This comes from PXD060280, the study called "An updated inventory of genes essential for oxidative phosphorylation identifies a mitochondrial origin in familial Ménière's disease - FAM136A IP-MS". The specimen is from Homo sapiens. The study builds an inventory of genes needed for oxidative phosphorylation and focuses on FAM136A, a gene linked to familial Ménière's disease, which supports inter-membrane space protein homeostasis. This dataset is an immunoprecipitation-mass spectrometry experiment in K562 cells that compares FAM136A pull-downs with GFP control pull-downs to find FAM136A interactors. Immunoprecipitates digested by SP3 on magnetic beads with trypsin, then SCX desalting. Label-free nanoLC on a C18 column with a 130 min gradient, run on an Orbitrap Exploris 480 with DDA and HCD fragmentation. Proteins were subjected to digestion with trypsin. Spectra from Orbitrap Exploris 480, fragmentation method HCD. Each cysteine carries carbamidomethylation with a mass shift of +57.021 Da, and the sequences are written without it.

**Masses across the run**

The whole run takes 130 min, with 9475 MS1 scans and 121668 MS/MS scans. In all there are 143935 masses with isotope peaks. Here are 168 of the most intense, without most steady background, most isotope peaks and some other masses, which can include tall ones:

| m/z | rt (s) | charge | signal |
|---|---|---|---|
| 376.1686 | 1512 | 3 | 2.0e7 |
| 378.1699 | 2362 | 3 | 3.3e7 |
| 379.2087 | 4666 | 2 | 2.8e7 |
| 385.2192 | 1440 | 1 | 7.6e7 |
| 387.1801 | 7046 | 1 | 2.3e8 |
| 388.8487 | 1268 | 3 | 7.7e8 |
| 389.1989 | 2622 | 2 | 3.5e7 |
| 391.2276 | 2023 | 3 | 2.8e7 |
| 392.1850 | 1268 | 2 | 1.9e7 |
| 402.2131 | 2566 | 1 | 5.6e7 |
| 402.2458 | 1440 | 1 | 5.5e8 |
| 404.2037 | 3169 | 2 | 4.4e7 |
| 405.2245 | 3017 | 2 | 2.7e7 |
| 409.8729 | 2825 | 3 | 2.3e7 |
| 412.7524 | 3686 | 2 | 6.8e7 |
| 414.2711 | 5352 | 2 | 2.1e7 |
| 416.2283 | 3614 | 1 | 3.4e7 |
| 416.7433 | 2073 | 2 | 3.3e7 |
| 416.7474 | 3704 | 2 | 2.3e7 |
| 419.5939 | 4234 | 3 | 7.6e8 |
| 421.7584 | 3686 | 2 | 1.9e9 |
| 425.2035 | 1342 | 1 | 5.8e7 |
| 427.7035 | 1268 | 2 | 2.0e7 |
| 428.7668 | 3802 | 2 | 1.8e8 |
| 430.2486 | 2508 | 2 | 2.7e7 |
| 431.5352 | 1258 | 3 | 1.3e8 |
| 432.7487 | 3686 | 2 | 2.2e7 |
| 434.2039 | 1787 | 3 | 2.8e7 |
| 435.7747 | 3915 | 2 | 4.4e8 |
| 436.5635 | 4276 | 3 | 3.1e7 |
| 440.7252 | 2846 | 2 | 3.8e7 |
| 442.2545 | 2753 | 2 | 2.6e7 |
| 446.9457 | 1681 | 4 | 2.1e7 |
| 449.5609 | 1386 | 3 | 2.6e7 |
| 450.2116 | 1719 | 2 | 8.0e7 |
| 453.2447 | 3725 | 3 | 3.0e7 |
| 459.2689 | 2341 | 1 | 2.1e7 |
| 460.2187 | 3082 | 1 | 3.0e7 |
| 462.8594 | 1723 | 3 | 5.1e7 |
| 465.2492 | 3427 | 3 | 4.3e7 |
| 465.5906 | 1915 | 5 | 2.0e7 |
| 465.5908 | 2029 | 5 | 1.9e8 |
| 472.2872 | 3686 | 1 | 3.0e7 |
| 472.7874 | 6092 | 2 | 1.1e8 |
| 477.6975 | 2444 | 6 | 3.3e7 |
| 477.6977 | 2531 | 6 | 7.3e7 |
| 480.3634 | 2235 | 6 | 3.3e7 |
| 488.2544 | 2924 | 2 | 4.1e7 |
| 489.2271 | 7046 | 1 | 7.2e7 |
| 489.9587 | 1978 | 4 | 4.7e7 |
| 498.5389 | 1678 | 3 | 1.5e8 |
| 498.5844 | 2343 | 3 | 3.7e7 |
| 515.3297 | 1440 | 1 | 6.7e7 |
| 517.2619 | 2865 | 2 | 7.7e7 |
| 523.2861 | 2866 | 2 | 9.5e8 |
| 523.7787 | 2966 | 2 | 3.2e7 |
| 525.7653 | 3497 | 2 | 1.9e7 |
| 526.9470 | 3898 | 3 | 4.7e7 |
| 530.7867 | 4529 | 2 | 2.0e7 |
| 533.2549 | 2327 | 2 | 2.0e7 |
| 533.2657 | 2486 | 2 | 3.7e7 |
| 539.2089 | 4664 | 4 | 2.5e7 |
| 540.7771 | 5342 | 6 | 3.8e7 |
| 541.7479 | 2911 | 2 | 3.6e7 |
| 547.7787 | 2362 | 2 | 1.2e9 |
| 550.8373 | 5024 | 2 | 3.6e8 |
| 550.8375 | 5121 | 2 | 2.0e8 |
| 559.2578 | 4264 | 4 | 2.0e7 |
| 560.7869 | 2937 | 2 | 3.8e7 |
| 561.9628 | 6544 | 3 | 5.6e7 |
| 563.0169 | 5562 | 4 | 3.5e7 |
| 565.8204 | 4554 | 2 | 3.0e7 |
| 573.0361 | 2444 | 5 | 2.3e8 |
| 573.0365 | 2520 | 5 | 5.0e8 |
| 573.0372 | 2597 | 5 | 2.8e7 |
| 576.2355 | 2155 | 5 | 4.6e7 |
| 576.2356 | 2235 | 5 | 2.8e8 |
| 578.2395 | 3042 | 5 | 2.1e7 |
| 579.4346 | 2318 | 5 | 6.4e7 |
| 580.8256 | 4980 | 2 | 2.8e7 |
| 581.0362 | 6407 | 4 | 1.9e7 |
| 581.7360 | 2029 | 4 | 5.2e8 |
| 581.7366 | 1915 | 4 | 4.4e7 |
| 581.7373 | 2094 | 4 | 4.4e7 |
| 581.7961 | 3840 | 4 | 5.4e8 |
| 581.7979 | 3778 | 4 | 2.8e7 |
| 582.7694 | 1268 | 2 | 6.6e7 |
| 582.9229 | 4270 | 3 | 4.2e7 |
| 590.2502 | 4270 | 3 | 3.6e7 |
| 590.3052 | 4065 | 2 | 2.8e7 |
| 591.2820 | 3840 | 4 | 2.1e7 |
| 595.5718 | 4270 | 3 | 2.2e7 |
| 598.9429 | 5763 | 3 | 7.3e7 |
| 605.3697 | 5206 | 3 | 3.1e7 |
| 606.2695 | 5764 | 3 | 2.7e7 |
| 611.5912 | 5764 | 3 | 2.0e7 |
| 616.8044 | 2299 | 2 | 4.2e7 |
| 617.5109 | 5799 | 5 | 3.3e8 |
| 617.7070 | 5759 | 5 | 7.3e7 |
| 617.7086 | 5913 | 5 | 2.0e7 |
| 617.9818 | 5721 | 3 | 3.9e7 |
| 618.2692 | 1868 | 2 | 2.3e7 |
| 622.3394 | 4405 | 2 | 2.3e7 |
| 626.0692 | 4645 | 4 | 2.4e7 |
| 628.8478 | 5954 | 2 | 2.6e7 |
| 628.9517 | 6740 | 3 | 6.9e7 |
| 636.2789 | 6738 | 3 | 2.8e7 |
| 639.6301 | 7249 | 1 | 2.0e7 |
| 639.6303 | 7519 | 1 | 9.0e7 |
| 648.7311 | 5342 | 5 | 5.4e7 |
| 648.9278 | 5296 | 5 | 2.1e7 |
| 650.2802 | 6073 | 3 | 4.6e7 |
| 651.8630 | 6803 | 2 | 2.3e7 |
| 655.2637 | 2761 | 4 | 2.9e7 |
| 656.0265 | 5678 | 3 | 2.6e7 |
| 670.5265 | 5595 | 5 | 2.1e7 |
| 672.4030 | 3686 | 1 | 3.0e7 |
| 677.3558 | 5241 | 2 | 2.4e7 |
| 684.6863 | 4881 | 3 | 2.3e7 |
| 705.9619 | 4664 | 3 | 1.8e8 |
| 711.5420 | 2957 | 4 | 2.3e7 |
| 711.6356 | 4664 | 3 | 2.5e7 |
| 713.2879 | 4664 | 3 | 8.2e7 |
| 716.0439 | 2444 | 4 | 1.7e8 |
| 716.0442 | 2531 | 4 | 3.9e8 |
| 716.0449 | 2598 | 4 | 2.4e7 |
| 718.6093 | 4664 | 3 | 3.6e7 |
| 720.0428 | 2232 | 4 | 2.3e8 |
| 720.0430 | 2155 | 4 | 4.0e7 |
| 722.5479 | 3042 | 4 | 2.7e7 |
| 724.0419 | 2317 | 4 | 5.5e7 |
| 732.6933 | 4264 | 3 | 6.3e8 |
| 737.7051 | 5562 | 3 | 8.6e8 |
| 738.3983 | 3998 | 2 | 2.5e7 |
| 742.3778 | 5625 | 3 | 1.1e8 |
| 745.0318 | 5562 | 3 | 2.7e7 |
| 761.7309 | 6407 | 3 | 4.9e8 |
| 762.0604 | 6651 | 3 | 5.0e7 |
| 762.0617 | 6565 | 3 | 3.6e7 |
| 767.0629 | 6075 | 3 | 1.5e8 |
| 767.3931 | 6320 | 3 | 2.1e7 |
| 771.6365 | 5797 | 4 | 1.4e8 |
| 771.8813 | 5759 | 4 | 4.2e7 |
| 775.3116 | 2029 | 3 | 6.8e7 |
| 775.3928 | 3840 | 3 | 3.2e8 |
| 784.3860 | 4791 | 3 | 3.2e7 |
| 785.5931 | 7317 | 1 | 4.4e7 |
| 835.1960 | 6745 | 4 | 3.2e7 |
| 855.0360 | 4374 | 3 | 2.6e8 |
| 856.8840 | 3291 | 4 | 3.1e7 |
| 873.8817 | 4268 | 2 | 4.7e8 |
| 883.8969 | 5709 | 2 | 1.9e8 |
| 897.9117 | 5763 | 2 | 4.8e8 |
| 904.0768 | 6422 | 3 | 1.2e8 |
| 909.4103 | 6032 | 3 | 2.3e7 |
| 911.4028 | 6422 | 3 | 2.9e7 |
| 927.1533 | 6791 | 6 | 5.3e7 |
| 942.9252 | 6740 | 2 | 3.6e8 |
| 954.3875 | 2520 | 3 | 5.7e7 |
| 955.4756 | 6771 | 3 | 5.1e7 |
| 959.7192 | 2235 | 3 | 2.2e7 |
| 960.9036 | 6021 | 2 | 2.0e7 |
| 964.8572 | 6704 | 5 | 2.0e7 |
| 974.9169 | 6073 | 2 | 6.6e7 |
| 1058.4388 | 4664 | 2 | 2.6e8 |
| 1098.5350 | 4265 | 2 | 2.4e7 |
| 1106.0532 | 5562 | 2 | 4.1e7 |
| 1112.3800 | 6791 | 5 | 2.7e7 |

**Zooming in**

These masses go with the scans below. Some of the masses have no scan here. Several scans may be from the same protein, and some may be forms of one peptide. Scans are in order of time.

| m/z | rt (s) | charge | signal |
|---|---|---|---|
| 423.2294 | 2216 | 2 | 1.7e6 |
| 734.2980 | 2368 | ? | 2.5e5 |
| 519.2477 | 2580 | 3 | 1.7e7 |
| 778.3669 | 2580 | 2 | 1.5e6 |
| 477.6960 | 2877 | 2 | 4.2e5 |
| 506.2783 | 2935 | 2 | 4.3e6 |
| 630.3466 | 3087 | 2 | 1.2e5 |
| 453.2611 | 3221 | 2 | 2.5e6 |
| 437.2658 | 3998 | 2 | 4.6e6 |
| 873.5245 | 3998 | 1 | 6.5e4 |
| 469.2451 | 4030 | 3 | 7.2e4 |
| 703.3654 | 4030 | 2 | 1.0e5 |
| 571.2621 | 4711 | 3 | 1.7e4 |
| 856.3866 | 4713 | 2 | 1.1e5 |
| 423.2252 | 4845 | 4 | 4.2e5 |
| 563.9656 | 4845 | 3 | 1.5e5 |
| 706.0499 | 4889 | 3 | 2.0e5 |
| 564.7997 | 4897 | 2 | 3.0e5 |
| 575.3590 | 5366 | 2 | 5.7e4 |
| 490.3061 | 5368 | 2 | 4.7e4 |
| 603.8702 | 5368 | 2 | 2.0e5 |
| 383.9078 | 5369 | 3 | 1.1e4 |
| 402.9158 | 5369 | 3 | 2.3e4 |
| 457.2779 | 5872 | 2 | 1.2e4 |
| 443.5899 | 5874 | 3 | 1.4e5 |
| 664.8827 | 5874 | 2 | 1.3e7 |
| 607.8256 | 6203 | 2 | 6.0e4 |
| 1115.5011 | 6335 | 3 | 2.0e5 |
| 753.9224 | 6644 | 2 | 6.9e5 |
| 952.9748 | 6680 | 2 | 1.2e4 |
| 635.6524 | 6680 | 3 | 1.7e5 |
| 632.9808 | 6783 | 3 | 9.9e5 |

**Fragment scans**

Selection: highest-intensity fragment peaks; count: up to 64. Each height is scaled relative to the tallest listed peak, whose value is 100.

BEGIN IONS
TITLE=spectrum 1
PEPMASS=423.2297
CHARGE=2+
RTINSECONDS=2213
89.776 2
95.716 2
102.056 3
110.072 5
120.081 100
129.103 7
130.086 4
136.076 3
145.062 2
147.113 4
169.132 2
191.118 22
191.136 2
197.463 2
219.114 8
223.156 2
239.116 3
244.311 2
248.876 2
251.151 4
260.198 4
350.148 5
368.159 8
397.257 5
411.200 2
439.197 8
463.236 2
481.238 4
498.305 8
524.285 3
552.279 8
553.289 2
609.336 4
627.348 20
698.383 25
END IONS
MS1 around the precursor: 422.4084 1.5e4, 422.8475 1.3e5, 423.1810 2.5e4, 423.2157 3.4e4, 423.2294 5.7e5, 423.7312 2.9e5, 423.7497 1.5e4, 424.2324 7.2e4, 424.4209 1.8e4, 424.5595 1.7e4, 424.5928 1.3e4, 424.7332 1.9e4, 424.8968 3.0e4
Peptide candidates:
1) FAETHIK 0.99
From: Leucine-rich PPR motif-containing protein, mitochondrial (LRPPRC, P42704)
Identified fragments: 102.06 -> Imm-E; 110.07 -> Imm-H; 120.08 -> Imm-F; 129.10 -> y1-H2O; 130.09 -> y1-NH3; 147.11 -> y1; 191.12 -> a2; 219.11 -> b2; 223.16 -> internal-HI-CO; 239.12 -> internal-TH; 251.15 -> internal-HI; 260.20 -> y2; 350.15 -> internal-ETH-H2O; 368.16 -> internal-ETH; 397.26 -> y3; 439.20 -> internal-AETH; 498.31 -> y4; 609.34 -> y5-H2O; 627.35 -> y5; 698.38 -> y6

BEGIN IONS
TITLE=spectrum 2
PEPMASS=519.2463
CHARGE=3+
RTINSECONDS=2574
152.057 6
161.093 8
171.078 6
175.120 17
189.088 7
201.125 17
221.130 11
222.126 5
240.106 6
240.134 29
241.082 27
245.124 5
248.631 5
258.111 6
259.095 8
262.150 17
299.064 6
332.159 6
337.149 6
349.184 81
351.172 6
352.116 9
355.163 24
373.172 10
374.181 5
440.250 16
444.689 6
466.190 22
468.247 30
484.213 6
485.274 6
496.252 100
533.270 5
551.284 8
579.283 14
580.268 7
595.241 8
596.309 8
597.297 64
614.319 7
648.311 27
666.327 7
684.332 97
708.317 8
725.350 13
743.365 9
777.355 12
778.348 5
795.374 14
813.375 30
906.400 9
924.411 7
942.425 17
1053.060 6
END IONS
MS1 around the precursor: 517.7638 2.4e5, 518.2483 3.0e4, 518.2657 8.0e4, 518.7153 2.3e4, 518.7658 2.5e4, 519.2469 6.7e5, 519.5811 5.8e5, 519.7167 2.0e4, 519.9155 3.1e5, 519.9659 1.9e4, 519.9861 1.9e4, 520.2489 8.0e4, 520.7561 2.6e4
Peptide candidates:
1) EKDIQEESTFSSR 0.99
From: Leucine-rich PPR motif-containing protein, mitochondrial (LRPPRC, P42704)
Identified fragments: 161.09 -> internal-ST-CO; 171.08 -> internal-ST-H2O; 175.12 -> y1; 189.09 -> internal-ST; 240.13 -> b2-H2O; 241.08 -> internal-EE-H2O; 245.12 -> y2-NH3; 248.63 -> y4 2+; 258.11 -> internal-QE; 259.10 -> internal-EE; 262.15 -> y2; 332.16 -> y3-NH3; 349.18 -> y3; 355.16 -> b3-H2O; 373.17 -> b3; 468.25 -> b4-H2O; 485.27 -> internal-KDIQ; 496.25 -> y4; 579.28 -> y5-H2O; 580.27 -> y5-NH3; 596.31 -> b5-H2O; 597.30 -> y5; 614.32 -> b5; 666.33 -> y6-H2O; 684.33 -> y6; 725.35 -> b6-H2O; 743.37 -> b6; 795.37 -> y7-H2O; 813.38 -> y7; 924.41 -> y8-H2O; 942.43 -> y8

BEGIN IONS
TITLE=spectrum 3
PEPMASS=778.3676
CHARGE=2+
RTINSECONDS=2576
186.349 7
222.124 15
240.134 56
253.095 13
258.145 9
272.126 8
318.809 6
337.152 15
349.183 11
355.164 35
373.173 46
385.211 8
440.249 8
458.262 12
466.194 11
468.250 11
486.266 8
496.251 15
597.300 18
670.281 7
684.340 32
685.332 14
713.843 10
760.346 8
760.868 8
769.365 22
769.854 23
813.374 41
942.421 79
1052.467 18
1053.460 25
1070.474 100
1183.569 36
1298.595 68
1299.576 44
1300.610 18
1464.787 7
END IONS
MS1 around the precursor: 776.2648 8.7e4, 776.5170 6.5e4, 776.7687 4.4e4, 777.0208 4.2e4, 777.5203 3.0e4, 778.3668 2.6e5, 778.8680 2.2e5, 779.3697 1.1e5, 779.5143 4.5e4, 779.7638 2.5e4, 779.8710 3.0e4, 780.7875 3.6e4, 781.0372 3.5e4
Same neutral mass as scan 2, in a different charge state and at about the same time. The peaks in common include scan 2's b3, y3, y4, y5, y6, y7 and y8.
Peptide candidates:
1) EKDIQEESTFSSR 0.99
From: Leucine-rich PPR motif-containing protein, mitochondrial (LRPPRC, P42704)
Identified fragments: 240.13 -> b2-H2O; 258.15 -> b2; 349.18 -> y3; 355.16 -> b3-H2O; 373.17 -> b3; 468.25 -> b4-H2O; 496.25 -> y4; 597.30 -> y5; 684.34 -> y6; 713.84 -> y12 2+; 769.37 -> precursor-H2O 2+; 769.85 -> precursor-NH3 2+; 813.37 -> y7; 942.42 -> y8; 1052.47 -> y9-H2O; 1053.46 -> y9-NH3; 1070.47 -> y9; 1183.57 -> y10; 1298.60 -> y11

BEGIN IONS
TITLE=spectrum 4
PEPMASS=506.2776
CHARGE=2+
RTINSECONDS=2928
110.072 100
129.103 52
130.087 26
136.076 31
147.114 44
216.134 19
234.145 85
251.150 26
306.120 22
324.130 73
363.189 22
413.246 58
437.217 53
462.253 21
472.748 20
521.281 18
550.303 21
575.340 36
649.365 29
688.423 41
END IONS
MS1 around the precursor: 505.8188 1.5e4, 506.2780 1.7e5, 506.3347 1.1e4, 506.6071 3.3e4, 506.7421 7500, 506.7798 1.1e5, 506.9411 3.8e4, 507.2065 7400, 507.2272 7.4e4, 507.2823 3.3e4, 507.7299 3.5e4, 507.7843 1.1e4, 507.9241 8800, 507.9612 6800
Peptide candidates:
1) DAHLLVESK 0.99
From: Leucine-rich PPR motif-containing protein, mitochondrial (LRPPRC, P42704)
Identified fragments: 110.07 -> Imm-H; 129.10 -> y1-H2O; 130.09 -> y1-NH3; 147.11 -> y1; 216.13 -> y2-H2O; 234.15 -> y2; 251.15 -> internal-HL; 306.12 -> b3-H2O; 324.13 -> b3; 363.19 -> y3; 413.25 -> y7 2+; 437.22 -> b4; 462.25 -> y4; 550.30 -> b5; 575.34 -> y5; 649.37 -> b6; 688.42 -> y6

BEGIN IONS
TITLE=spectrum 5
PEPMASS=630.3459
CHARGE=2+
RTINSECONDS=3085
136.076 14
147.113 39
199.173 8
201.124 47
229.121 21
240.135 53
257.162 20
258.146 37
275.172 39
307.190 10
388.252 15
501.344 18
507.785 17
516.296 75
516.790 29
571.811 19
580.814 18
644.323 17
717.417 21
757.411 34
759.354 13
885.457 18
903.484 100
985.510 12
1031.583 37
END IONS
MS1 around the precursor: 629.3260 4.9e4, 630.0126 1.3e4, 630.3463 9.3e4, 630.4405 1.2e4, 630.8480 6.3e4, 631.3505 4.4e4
Peptide candidates:
1) VEKGETDLIQK 0.99
From: Leucine-rich PPR motif-containing protein, mitochondrial (LRPPRC, P42704)
Identified fragments: 147.11 -> y1; 201.12 -> a2; 229.12 -> b2; 257.16 -> y2-H2O; 258.15 -> y2-NH3; 275.17 -> y2; 388.25 -> y3; 501.34 -> y4; 507.79 -> y9-NH3 2+; 516.30 -> y9 2+; 571.81 -> y10-H2O 2+; 580.81 -> y10 2+; 644.32 -> b6; 717.42 -> y6; 759.35 -> b7; 885.46 -> y8-H2O; 903.48 -> y8; 985.51 -> b9; 1031.58 -> y9

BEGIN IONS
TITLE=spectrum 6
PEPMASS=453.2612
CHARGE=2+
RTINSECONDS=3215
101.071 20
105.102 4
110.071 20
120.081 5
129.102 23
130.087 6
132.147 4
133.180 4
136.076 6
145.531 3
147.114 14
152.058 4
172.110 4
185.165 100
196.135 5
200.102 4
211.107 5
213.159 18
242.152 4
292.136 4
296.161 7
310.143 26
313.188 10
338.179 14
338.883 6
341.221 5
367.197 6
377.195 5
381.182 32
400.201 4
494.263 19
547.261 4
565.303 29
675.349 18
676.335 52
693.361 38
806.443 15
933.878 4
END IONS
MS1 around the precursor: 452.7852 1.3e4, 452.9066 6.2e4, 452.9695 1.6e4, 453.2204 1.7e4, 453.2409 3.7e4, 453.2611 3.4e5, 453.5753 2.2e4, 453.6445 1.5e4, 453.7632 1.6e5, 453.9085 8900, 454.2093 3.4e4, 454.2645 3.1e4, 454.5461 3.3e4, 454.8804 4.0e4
Peptide candidates:
1) VIQALAM[+31.9898]K 0.90
From: Leucine-rich PPR motif-containing protein, mitochondrial (LRPPRC, P42704)
Identified fragments: 101.07 -> Imm-Q; 129.10 -> y1-H2O; 130.09 -> y1-NH3; 147.11 -> y1; 172.11 -> internal-QA-CO; 185.17 -> a2; 200.10 -> internal-QA; 213.16 -> b2; 242.15 -> internal-IQ; 310.14 -> y2; 313.19 -> internal-IQA; 341.22 -> b3; 381.18 -> y3; 494.26 -> y4; 565.30 -> y5; 676.34 -> y6-NH3; 693.36 -> y6; 806.44 -> y7

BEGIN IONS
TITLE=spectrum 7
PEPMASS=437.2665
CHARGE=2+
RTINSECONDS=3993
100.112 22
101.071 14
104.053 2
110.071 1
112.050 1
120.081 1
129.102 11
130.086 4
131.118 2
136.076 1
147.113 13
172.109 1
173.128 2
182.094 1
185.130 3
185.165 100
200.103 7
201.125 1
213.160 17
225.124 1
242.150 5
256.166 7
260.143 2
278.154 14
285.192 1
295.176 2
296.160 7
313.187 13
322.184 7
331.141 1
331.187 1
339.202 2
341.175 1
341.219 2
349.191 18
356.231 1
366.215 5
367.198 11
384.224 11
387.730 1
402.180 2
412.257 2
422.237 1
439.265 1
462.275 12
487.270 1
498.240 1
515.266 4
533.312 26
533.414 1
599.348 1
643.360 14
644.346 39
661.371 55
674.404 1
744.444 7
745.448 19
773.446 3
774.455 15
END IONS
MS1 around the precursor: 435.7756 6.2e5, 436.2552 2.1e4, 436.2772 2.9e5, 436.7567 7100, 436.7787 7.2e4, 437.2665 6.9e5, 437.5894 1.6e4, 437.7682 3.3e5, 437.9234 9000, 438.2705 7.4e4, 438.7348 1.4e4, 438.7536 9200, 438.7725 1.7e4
Against scan 6, the neutral mass is about 31.99 Da lighter. The peaks in common include that scan's b2, b3 and y1. Moved by the same mass: that scan's y2 to 278.15, y3 to 349.19, y4 to 462.28, y5 to 533.31, y6 to 661.37.
Peptide candidates:
1) VIQALAMK 0.99
From: Leucine-rich PPR motif-containing protein, mitochondrial (LRPPRC, P42704)
Identified fragments: 101.07 -> Imm-Q; 104.05 -> Imm-M; 129.10 -> y1-H2O; 130.09 -> y1-NH3; 147.11 -> y1; 172.11 -> internal-QA-CO; 185.13 -> internal-AL; 185.17 -> a2; 200.10 -> internal-QA; 213.16 -> b2; 242.15 -> internal-IQ; 256.17 -> internal-ALA; 260.14 -> y2-H2O; 278.15 -> y2; 313.19 -> internal-IQA; 331.19 -> y6 2+; 341.22 -> b3; 349.19 -> y3; 384.22 -> internal-QALA; 387.73 -> y7 2+; 412.26 -> b4; 462.28 -> y4; 533.31 -> y5; 644.35 -> y6-NH3; 661.37 -> y6; 774.46 -> y7

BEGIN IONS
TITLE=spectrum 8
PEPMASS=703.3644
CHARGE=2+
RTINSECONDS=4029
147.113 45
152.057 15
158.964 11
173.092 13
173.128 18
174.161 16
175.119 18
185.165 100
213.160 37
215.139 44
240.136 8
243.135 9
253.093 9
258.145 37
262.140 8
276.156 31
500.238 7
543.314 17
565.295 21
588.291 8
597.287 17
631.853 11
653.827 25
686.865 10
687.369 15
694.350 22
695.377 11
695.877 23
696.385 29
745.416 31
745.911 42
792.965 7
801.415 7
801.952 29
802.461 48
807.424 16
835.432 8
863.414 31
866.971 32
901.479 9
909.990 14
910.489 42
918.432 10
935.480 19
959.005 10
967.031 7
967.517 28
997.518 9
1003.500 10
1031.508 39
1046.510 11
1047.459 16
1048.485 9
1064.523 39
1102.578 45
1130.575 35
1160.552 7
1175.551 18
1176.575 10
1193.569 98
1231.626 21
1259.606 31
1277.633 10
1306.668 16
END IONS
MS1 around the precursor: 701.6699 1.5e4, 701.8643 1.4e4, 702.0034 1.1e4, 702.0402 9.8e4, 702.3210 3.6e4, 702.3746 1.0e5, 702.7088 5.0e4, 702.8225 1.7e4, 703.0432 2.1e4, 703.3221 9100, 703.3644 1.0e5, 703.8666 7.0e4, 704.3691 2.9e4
Peptide candidates:
1) VIEEQLEPAVEK + a sodium ion in place of a proton (+21.982 Da) (site open) 0.90
From: Leucine-rich PPR motif-containing protein, mitochondrial (LRPPRC, P42704)
Identified fragments: 147.11 -> y1; 185.17 -> a2; 213.16 -> b2; 215.14 -> internal-IE-CO; 243.14 -> internal-IE; 258.15 -> y2-H2O; 276.16 -> y2; 500.24 -> internal-IEEQ; 543.31 -> y5; 597.29 -> y10 2+; 653.83 -> y11 2+; 807.42 -> y7; 863.41 -> b7; 935.48 -> y8; 1031.51 -> b9; 1046.51 -> y9-H2O; 1064.52 -> y9; 1102.58 -> a10; 1130.58 -> b10; 1175.55 -> y10-H2O; 1193.57 -> y10; 1231.63 -> a11; 1259.61 -> b11

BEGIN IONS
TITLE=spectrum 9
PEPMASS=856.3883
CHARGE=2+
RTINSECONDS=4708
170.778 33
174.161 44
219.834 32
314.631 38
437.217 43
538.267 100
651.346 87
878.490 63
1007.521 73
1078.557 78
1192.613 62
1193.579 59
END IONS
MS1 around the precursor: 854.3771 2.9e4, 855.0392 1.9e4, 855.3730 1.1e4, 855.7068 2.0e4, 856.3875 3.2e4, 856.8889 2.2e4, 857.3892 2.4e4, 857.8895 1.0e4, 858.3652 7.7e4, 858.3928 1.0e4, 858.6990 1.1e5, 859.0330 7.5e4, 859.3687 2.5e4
Peptide candidates:
1) AGDM[+15.9949]ENAENILTVM[+31.9898]R 0.85
From: Leucine-rich PPR motif-containing protein, mitochondrial (LRPPRC, P42704)
Identified fragments: 437.22 -> y3; 538.27 -> y4; 651.35 -> y5; 878.49 -> y7; 1007.52 -> y8; 1078.56 -> y9; 1192.61 -> y10

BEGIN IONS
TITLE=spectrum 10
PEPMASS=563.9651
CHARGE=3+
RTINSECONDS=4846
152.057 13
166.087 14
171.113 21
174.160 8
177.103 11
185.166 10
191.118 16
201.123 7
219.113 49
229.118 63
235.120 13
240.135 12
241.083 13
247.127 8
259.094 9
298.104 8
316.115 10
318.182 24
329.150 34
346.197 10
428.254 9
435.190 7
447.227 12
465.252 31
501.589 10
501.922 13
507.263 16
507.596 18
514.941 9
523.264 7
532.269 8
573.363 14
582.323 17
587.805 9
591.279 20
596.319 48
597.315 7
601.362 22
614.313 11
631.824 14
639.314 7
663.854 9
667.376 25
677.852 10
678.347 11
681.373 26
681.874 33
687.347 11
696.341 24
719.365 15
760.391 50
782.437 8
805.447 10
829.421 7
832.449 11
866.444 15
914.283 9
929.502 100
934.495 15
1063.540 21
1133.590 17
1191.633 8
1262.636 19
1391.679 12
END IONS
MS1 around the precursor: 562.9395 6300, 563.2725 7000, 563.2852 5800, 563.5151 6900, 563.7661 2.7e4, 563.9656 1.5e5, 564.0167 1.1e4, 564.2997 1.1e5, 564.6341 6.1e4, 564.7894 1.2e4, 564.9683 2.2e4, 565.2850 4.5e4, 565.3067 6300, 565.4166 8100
Peptide candidates:
1) AVKEEGFPIRPHYF 0.99
From: Leucine-rich PPR motif-containing protein, mitochondrial (LRPPRC, P42704)
Identified fragments: 166.09 -> y1; 171.11 -> b2; 298.10 -> internal-EEG-H2O; 316.12 -> internal-EEG; 329.15 -> y2; 428.25 -> b4; 465.25 -> y7 2+; 507.26 -> y12 3+; 507.60 -> y12 3+ iso1; 601.36 -> internal-PIRPH; 614.31 -> b6; 631.82 -> y10 2+; 681.37 -> b12 2+; 681.87 -> b12 2+ iso1; 696.34 -> y11 2+; 719.37 -> y5; 760.39 -> y12 2+; 832.45 -> y6; 929.50 -> y7; 1133.59 -> y9; 1262.64 -> y10; 1391.68 -> y11

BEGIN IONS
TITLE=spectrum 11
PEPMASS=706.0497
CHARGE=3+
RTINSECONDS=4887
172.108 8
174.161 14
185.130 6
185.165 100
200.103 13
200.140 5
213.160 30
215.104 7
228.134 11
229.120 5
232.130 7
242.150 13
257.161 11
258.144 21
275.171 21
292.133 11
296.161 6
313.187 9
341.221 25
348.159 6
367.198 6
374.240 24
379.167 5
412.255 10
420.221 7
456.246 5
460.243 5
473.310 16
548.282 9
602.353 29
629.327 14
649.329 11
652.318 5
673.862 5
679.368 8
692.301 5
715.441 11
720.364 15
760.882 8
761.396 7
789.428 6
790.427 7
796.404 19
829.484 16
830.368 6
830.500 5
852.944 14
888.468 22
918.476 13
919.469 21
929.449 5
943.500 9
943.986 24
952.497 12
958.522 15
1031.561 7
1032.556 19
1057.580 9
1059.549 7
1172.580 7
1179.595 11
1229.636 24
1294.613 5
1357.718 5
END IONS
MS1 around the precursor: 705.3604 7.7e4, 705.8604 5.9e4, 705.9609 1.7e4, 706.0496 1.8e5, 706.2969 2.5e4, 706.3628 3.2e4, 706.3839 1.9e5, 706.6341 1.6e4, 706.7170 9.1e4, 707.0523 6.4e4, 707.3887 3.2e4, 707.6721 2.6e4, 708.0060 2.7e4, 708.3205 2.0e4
Compared with scan 6, the neutral mass is about 1210.62 Da heavier. Shared peaks include that scan's b2 and b3. Moved by the same mass: scan 6's y1 to 1357.72 (y12 here).
Peptide candidates:
1) VIQALAM[+31.9898]KGDVENIEVVQK 0.90
From: Leucine-rich PPR motif-containing protein, mitochondrial (LRPPRC, P42704)
Identified fragments: 172.11 -> internal-QA-CO; 185.13 -> internal-AL; 185.17 -> a2; 200.10 -> internal-QA; 200.14 -> internal-NI-CO; 213.16 -> b2; 215.10 -> internal-DV; 228.13 -> internal-NI; 229.12 -> internal-VE; 242.15 -> internal-IQ; 257.16 -> y2-H2O; 258.14 -> y2-NH3; 275.17 -> y2; 292.13 -> internal-M[+31.9898]K; 313.19 -> internal-IQA; 341.22 -> b3; 348.16 -> internal-LAM[+31.9898]; 374.24 -> y3; 412.26 -> b4; 456.25 -> internal-VENI; 473.31 -> y4; 602.35 -> y5; 679.37 -> y12 2+; 715.44 -> y6; 760.88 -> y13 2+; 796.40 -> y14 2+; 829.48 -> y7; 852.94 -> y15 2+; 888.47 -> y16 2+; 943.50 -> y17-H2O 2+; 943.99 -> y17-NH3 2+; 952.50 -> y17 2+; 958.52 -> y8; 1031.56 -> a10; 1057.58 -> y9; 1059.55 -> b10; 1229.64 -> y11; 1357.72 -> y12

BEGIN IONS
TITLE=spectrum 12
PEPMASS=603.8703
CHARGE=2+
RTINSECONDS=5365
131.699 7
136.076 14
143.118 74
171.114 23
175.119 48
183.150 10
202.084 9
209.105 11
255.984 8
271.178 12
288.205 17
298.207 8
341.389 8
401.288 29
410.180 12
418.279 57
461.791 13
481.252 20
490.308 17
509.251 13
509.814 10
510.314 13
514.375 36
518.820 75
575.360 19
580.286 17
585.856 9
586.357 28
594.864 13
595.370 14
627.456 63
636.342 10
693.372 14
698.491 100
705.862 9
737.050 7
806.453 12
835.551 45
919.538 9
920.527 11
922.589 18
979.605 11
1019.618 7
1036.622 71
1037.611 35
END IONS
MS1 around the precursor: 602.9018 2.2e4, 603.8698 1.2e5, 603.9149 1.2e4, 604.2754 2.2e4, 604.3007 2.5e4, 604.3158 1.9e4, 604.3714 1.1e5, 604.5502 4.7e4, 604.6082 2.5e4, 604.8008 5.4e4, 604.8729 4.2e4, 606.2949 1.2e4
Peptide candidates:
1) GLGGSHALLLLR 0.99
From: Leucine-rich PPR motif-containing protein, mitochondrial (LRPPRC, P42704)
Identified fragments: 143.12 -> a2; 171.11 -> b2; 175.12 -> y1; 202.08 -> internal-GGS; 209.11 -> internal-HA; 271.18 -> y2-NH3; 288.21 -> y2; 401.29 -> y3; 418.28 -> y7 2+; 461.79 -> y8 2+; 481.25 -> a6; 490.31 -> y9 2+; 509.25 -> b6; 509.81 -> y10-H2O 2+; 514.38 -> y4; 518.82 -> y10 2+; 575.36 -> y11 2+; 580.29 -> b7; 594.86 -> precursor-H2O 2+; 595.37 -> precursor-H2O 2+ iso1; 627.46 -> y5; 693.37 -> b8; 698.49 -> y6; 806.45 -> b9; 835.55 -> y7; 919.54 -> b10; 922.59 -> y8; 979.61 -> y9; 1019.62 -> y10-NH3; 1036.62 -> y10

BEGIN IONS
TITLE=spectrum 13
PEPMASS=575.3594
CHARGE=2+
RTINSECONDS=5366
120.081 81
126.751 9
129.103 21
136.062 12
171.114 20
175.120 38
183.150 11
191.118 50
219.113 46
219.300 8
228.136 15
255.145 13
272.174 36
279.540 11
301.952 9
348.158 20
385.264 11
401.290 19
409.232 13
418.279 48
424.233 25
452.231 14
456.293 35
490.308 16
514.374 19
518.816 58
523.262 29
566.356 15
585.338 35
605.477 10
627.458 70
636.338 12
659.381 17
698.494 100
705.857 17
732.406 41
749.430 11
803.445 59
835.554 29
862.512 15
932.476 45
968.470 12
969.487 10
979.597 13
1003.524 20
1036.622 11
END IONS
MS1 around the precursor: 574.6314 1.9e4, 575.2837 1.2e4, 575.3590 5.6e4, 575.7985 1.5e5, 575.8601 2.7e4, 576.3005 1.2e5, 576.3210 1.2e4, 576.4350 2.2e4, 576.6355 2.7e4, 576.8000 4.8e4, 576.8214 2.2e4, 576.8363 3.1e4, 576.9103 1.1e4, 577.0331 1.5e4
Relative to scan 12, this peptide measures about 57.02 Da lighter. The two peak together, so the shorter may have broken off the longer in the ion source. The peaks in common include scan 12's y5, y6, y7, y7 2+, y9, y9 2+, y10 and y10 2+. Moved by the same mass: scan 12's b6 to 452.23 (b5 here), b7 to 523.26 (b6 here), b8 to 636.34 (b7 here), b9 to 749.43 (b8 here), b10 to 862.51 (b9 here).
Peptide candidates:
1) LGGSHALLLLR 0.99
From: Leucine-rich PPR motif-containing protein, mitochondrial (LRPPRC, P42704)
Identified fragments: 171.11 -> b2; 175.12 -> y1; 228.14 -> b3; 401.29 -> y3; 418.28 -> y7 2+; 424.23 -> a5; 452.23 -> b5; 490.31 -> y9 2+; 514.37 -> y4; 518.82 -> y10 2+; 523.26 -> b6; 566.36 -> precursor-H2O 2+; 627.46 -> y5; 636.34 -> b7; 698.49 -> y6; 749.43 -> b8; 835.55 -> y7; 862.51 -> b9; 979.60 -> y9; 1036.62 -> y10

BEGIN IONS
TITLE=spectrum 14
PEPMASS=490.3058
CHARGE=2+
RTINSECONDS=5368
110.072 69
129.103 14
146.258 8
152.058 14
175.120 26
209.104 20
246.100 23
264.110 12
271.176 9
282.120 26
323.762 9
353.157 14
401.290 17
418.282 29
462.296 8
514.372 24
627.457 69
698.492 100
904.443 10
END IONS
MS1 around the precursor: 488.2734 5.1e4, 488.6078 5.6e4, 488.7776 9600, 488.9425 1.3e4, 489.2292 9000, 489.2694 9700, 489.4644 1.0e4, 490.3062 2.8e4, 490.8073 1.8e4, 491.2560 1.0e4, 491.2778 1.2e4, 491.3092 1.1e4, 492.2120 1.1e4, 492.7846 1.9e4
Compared with scan 13, the neutral mass is about 170.11 Da lighter. The two peak together, so the shorter may have broken off the longer in the ion source. Recurring here: that scan's y1, y3, y4, y5, y6 and y7 2+. Shifted by that mass: scan 13's b5 to 282.12 (b3 here), b6 to 353.16 (b4 here).
Peptide candidates:
1) GSHALLLLR 0.99
From: Leucine-rich PPR motif-containing protein, mitochondrial (LRPPRC, P42704)
Identified fragments: 110.07 -> Imm-H; 175.12 -> y1; 209.10 -> internal-HA; 264.11 -> b3-H2O; 271.18 -> y2-NH3; 282.12 -> b3; 353.16 -> b4; 401.29 -> y3; 418.28 -> y7 2+; 514.37 -> y4; 627.46 -> y5; 698.49 -> y6

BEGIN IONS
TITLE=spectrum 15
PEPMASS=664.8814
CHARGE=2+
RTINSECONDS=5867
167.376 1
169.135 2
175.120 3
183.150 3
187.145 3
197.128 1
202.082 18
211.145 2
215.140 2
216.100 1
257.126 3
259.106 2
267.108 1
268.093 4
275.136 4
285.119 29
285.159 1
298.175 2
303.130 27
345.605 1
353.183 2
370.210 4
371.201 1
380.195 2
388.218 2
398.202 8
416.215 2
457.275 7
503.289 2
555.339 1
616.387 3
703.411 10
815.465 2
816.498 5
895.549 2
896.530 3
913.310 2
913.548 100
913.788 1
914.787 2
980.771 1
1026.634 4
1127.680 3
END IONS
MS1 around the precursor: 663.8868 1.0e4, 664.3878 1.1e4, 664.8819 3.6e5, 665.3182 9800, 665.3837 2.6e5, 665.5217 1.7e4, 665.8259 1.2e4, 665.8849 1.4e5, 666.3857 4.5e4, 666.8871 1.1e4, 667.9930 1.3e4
Peptide candidates:
1) SNTLPISLQSIR 0.99
From: Leucine-rich PPR motif-containing protein, mitochondrial (LRPPRC, P42704)
Identified fragments: 175.12 -> y1; 183.15 -> internal-LP-CO; 187.15 -> internal-TL-CO; 197.13 -> internal-TL-H2O; 202.08 -> b2; 211.15 -> internal-LP; 215.14 -> internal-TL; 216.10 -> internal-NT; 275.14 -> a3; 285.12 -> b3-H2O; 298.18 -> internal-PIS; 303.13 -> b3; 388.22 -> a4; 398.20 -> b4-H2O; 416.22 -> b4; 457.28 -> y8 2+; 503.29 -> y4; 555.34 -> y10-H2O 2+; 703.41 -> y6; 816.50 -> y7; 896.53 -> y8-NH3; 913.55 -> y8; 1026.63 -> y9; 1127.68 -> y10

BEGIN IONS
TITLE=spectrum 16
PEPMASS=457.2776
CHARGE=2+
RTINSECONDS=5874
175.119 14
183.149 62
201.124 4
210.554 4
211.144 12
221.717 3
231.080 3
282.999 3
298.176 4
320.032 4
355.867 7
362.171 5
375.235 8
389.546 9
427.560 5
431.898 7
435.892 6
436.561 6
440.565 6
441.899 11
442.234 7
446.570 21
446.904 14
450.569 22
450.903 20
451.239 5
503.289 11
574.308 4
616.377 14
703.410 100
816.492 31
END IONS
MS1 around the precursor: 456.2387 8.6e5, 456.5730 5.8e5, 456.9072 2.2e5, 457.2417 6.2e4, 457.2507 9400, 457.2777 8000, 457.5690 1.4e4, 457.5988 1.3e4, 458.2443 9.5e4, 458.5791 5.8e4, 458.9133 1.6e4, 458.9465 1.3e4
Relative to scan 15, the neutral mass is about 415.21 Da lighter. Shared peaks include scan 15's y1, y4, y6 and y7.
Peptide candidates:
1) PISLQSIR 0.99
From: Leucine-rich PPR motif-containing protein, mitochondrial (LRPPRC, P42704) (or a close relative)
Identified fragments: 175.12 -> y1; 183.15 -> a2; 201.12 -> internal-IS; 211.14 -> b2; 298.18 -> b3; 375.24 -> y3; 503.29 -> y4; 616.38 -> y5; 703.41 -> y6; 816.49 -> y7

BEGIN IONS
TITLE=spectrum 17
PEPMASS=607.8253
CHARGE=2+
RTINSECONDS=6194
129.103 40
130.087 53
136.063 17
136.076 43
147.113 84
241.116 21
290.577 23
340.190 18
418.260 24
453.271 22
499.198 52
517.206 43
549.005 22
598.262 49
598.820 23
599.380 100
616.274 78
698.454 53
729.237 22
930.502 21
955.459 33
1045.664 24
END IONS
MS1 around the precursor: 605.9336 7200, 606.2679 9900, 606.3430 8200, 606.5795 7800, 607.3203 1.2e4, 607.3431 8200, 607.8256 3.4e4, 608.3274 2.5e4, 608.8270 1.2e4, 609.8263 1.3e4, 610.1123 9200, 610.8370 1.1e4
Peptide candidates:
1) ESYHVPELIK 0.99
From: Leucine-rich PPR motif-containing protein, mitochondrial (LRPPRC, P42704)
Identified fragments: 129.10 -> y1-H2O; 130.09 -> y1-NH3; 136.08 -> Imm-Y; 147.11 -> y1; 340.19 -> internal-PEL; 418.26 -> y7 2+; 453.27 -> internal-PELI; 499.20 -> b4-H2O; 517.21 -> b4; 598.26 -> b5-H2O; 598.82 -> precursor-H2O 2+; 599.38 -> y5; 616.27 -> b5; 698.45 -> y6; 955.46 -> b8

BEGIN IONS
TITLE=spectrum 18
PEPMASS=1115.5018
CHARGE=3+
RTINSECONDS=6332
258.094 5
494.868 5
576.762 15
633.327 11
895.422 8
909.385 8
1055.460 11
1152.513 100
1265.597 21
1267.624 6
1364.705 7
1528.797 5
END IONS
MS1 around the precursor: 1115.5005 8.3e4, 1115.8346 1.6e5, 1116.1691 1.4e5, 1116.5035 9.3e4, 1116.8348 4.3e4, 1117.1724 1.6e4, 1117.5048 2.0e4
Peptide candidates:
1) GM[+15.9949]QELGVHPDQETYTDYVIPCFDSVNSAR 0.60
From: Leucine-rich PPR motif-containing protein, mitochondrial (LRPPRC, P42704), if the peptide is right
Identified fragments: 576.76 -> y10 2+; 633.33 -> y6; 895.42 -> y8; 909.39 -> b16 2+; 1055.46 -> y9; 1152.51 -> y10; 1265.60 -> y11

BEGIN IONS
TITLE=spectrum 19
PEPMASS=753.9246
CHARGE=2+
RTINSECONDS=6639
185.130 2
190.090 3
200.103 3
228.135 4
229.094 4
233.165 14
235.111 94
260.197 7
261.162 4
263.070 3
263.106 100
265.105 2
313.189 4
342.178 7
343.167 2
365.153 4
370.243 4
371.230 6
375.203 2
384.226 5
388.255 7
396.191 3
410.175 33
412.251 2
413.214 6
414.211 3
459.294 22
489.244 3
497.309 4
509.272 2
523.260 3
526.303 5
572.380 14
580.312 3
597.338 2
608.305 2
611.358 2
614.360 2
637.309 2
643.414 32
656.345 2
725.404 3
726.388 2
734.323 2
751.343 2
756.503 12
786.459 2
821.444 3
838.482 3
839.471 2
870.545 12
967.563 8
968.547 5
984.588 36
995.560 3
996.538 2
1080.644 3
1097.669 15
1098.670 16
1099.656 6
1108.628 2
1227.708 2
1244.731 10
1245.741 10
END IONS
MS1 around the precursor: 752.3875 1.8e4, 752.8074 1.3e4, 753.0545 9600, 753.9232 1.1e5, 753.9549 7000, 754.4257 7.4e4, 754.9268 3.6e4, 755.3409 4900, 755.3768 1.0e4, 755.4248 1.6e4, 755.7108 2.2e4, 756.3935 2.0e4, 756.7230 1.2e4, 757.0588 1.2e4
Peptide candidates:
1) M[+31.9898]VFINNIALAQIK 0.85
From: Leucine-rich PPR motif-containing protein, mitochondrial (LRPPRC, P42704)
Identified fragments: 185.13 -> internal-IA; 200.10 -> internal-AQ; 228.14 -> internal-IN; 229.09 -> internal-NN; 233.17 -> internal-FI-CO; 235.11 -> a2; 260.20 -> y2; 261.16 -> internal-FI; 263.11 -> b2; 313.19 -> internal-LAQ; 342.18 -> internal-INN; 370.24 -> y7-NH3 2+; 371.23 -> y3-NH3; 375.20 -> internal-FIN; 384.23 -> internal-ALAQ; 388.26 -> y3; 410.18 -> b3; 413.21 -> internal-NNIA; 459.29 -> y4; 489.24 -> internal-FINN; 523.26 -> b4; 572.38 -> y5; 614.36 -> y11-NH3 2+; 637.31 -> b5; 643.41 -> y6; 734.32 -> b6-NH3; 751.34 -> b6; 756.50 -> y7; 870.55 -> y8; 967.56 -> y9-NH3; 984.59 -> y9; 1080.64 -> y10-NH3; 1097.67 -> y10; 1098.67 -> y10 iso1; 1227.71 -> y11-NH3; 1244.73 -> y11; 1245.74 -> y11 iso1

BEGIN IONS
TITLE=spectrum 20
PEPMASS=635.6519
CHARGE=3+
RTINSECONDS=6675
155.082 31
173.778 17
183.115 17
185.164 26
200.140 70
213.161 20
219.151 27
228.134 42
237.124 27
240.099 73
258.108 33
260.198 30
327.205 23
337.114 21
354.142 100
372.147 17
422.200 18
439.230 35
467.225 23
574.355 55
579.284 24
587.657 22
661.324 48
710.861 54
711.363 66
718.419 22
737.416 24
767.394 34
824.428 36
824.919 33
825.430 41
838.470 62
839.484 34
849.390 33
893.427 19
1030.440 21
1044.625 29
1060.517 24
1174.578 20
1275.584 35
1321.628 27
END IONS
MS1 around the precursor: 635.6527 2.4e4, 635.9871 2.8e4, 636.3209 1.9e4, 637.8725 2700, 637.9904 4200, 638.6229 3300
Peptide candidates:
1) EQNIVFNAETYSNLIK with a sodium ion in place of a proton (+21.982 Da); the site is not settled 0.90
From: Leucine-rich PPR motif-containing protein, mitochondrial (LRPPRC, P42704)
Identified fragments: 185.16 -> internal-IV-CO; 200.14 -> internal-NI-CO; 213.16 -> internal-IV; 228.13 -> internal-NI; 240.10 -> b2-H2O; 258.11 -> b2; 260.20 -> y2; 327.21 -> internal-NIV; 337.11 -> internal-NAE[+21.9819]; 354.14 -> b3-H2O; 372.15 -> b3; 467.23 -> b4-H2O; 574.36 -> y5; 579.28 -> y10-NH3 2+; 661.32 -> y11 2+; 710.86 -> y12 2+; 711.36 -> y12 2+ iso1; 737.42 -> y6; 767.39 -> y13 2+; 824.43 -> y14 2+; 838.47 -> y7; 1060.52 -> y9; 1174.58 -> y10; 1321.63 -> y11

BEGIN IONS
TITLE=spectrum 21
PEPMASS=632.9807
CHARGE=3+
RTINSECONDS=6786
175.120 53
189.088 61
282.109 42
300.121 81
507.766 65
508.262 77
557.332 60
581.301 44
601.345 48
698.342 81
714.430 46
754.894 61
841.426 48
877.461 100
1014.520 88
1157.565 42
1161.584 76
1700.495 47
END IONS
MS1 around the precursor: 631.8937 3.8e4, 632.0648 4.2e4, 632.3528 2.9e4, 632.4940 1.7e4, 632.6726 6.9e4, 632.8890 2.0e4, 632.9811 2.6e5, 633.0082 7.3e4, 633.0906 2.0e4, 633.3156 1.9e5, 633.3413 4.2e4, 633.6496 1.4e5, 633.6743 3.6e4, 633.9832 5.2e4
Peptide candidates:
1) DTTALSFFHM[+31.9898]LNGAALR 0.90
From: Leucine-rich PPR motif-containing protein, mitochondrial (LRPPRC, P42704)
Identified fragments: 175.12 -> y1; 189.09 -> a2; 300.12 -> b3-H2O; 507.77 -> y9 2+; 581.30 -> y10 2+; 601.35 -> y6; 698.34 -> y12 2+; 714.43 -> y7; 754.89 -> y13 2+; 877.46 -> y8; 1014.52 -> y9; 1161.58 -> y10

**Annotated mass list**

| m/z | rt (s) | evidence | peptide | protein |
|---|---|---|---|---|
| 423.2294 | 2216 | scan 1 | FAETHIK | LRPPRC |
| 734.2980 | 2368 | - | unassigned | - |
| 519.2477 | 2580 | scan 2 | EKDIQEESTFSSR | LRPPRC |
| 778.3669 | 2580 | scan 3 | EKDIQEESTFSSR | LRPPRC |
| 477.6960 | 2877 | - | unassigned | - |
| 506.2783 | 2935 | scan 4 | DAHLLVESK | LRPPRC |
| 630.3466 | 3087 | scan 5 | VEKGETDLIQK | LRPPRC |
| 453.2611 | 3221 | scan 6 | VIQALAM[+31.9898]K | LRPPRC |
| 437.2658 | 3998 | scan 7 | VIQALAMK | LRPPRC |
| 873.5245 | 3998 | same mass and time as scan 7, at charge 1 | VIQALAMK | LRPPRC |
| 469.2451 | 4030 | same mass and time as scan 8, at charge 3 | VIEEQLEPAVEK and a sodium ion in place of a proton (+21.982 Da), position not fixed by the fragments | LRPPRC |
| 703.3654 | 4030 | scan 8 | VIEEQLEPAVEK with a sodium ion in place of a proton (+21.982 Da); the site is not settled | LRPPRC |
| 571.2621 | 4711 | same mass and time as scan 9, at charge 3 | AGDM[+15.9949]ENAENILTVM[+31.9898]R | LRPPRC |
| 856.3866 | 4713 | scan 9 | AGDM[+15.9949]ENAENILTVM[+31.9898]R | LRPPRC |
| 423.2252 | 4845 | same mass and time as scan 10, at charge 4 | AVKEEGFPIRPHYF | LRPPRC |
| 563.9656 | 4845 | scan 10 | AVKEEGFPIRPHYF | LRPPRC |
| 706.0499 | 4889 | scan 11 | VIQALAM[+31.9898]KGDVENIEVVQK | LRPPRC |
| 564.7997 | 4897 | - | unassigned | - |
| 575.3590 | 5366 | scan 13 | LGGSHALLLLR | LRPPRC |
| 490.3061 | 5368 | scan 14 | GSHALLLLR | LRPPRC |
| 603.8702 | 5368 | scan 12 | GLGGSHALLLLR | LRPPRC |
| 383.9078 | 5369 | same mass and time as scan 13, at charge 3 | LGGSHALLLLR | LRPPRC |
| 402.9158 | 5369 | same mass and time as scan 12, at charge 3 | GLGGSHALLLLR | LRPPRC |
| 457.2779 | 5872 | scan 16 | PISLQSIR | LRPPRC (or a close relative) |
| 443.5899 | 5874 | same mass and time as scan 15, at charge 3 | SNTLPISLQSIR | LRPPRC |
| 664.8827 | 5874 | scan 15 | SNTLPISLQSIR | LRPPRC |
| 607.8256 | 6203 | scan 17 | ESYHVPELIK | LRPPRC |
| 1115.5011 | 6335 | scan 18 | GM[+15.9949]QELGVHPDQETYTDYVIPCFDSVNSAR (uncertain) | LRPPRC, if the peptide is right |
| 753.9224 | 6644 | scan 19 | M[+31.9898]VFINNIALAQIK | LRPPRC |
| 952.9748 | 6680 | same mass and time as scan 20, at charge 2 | EQNIVFNAETYSNLIK + a sodium ion in place of a proton (+21.982 Da) (site open) | LRPPRC |
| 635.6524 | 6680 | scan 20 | EQNIVFNAETYSNLIK with a sodium ion in place of a proton (+21.982 Da) (unlocalised) | LRPPRC |
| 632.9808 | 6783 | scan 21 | DTTALSFFHM[+31.9898]LNGAALR | LRPPRC |

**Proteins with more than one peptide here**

- Scans 1, 2, 3, 4, 5, 6, 7, 8, 9, 10, 11, 12, 13, 14, 15, 16, 17, 19, 20 and 21: 18 peptides of Leucine-rich PPR motif-containing protein, mitochondrial (LRPPRC, P42704). These scans cover residues 65-77, 117-128, 245-259, 429-442, 530-541, 631-649, 783-799, 866-876, 1060-1075, 1092-1098, 1145-1163, 1177-1189 and 1225-1236 of its 1394 residues. 1 of the peptides could also come from a close relative. Scan 18 may belong here too.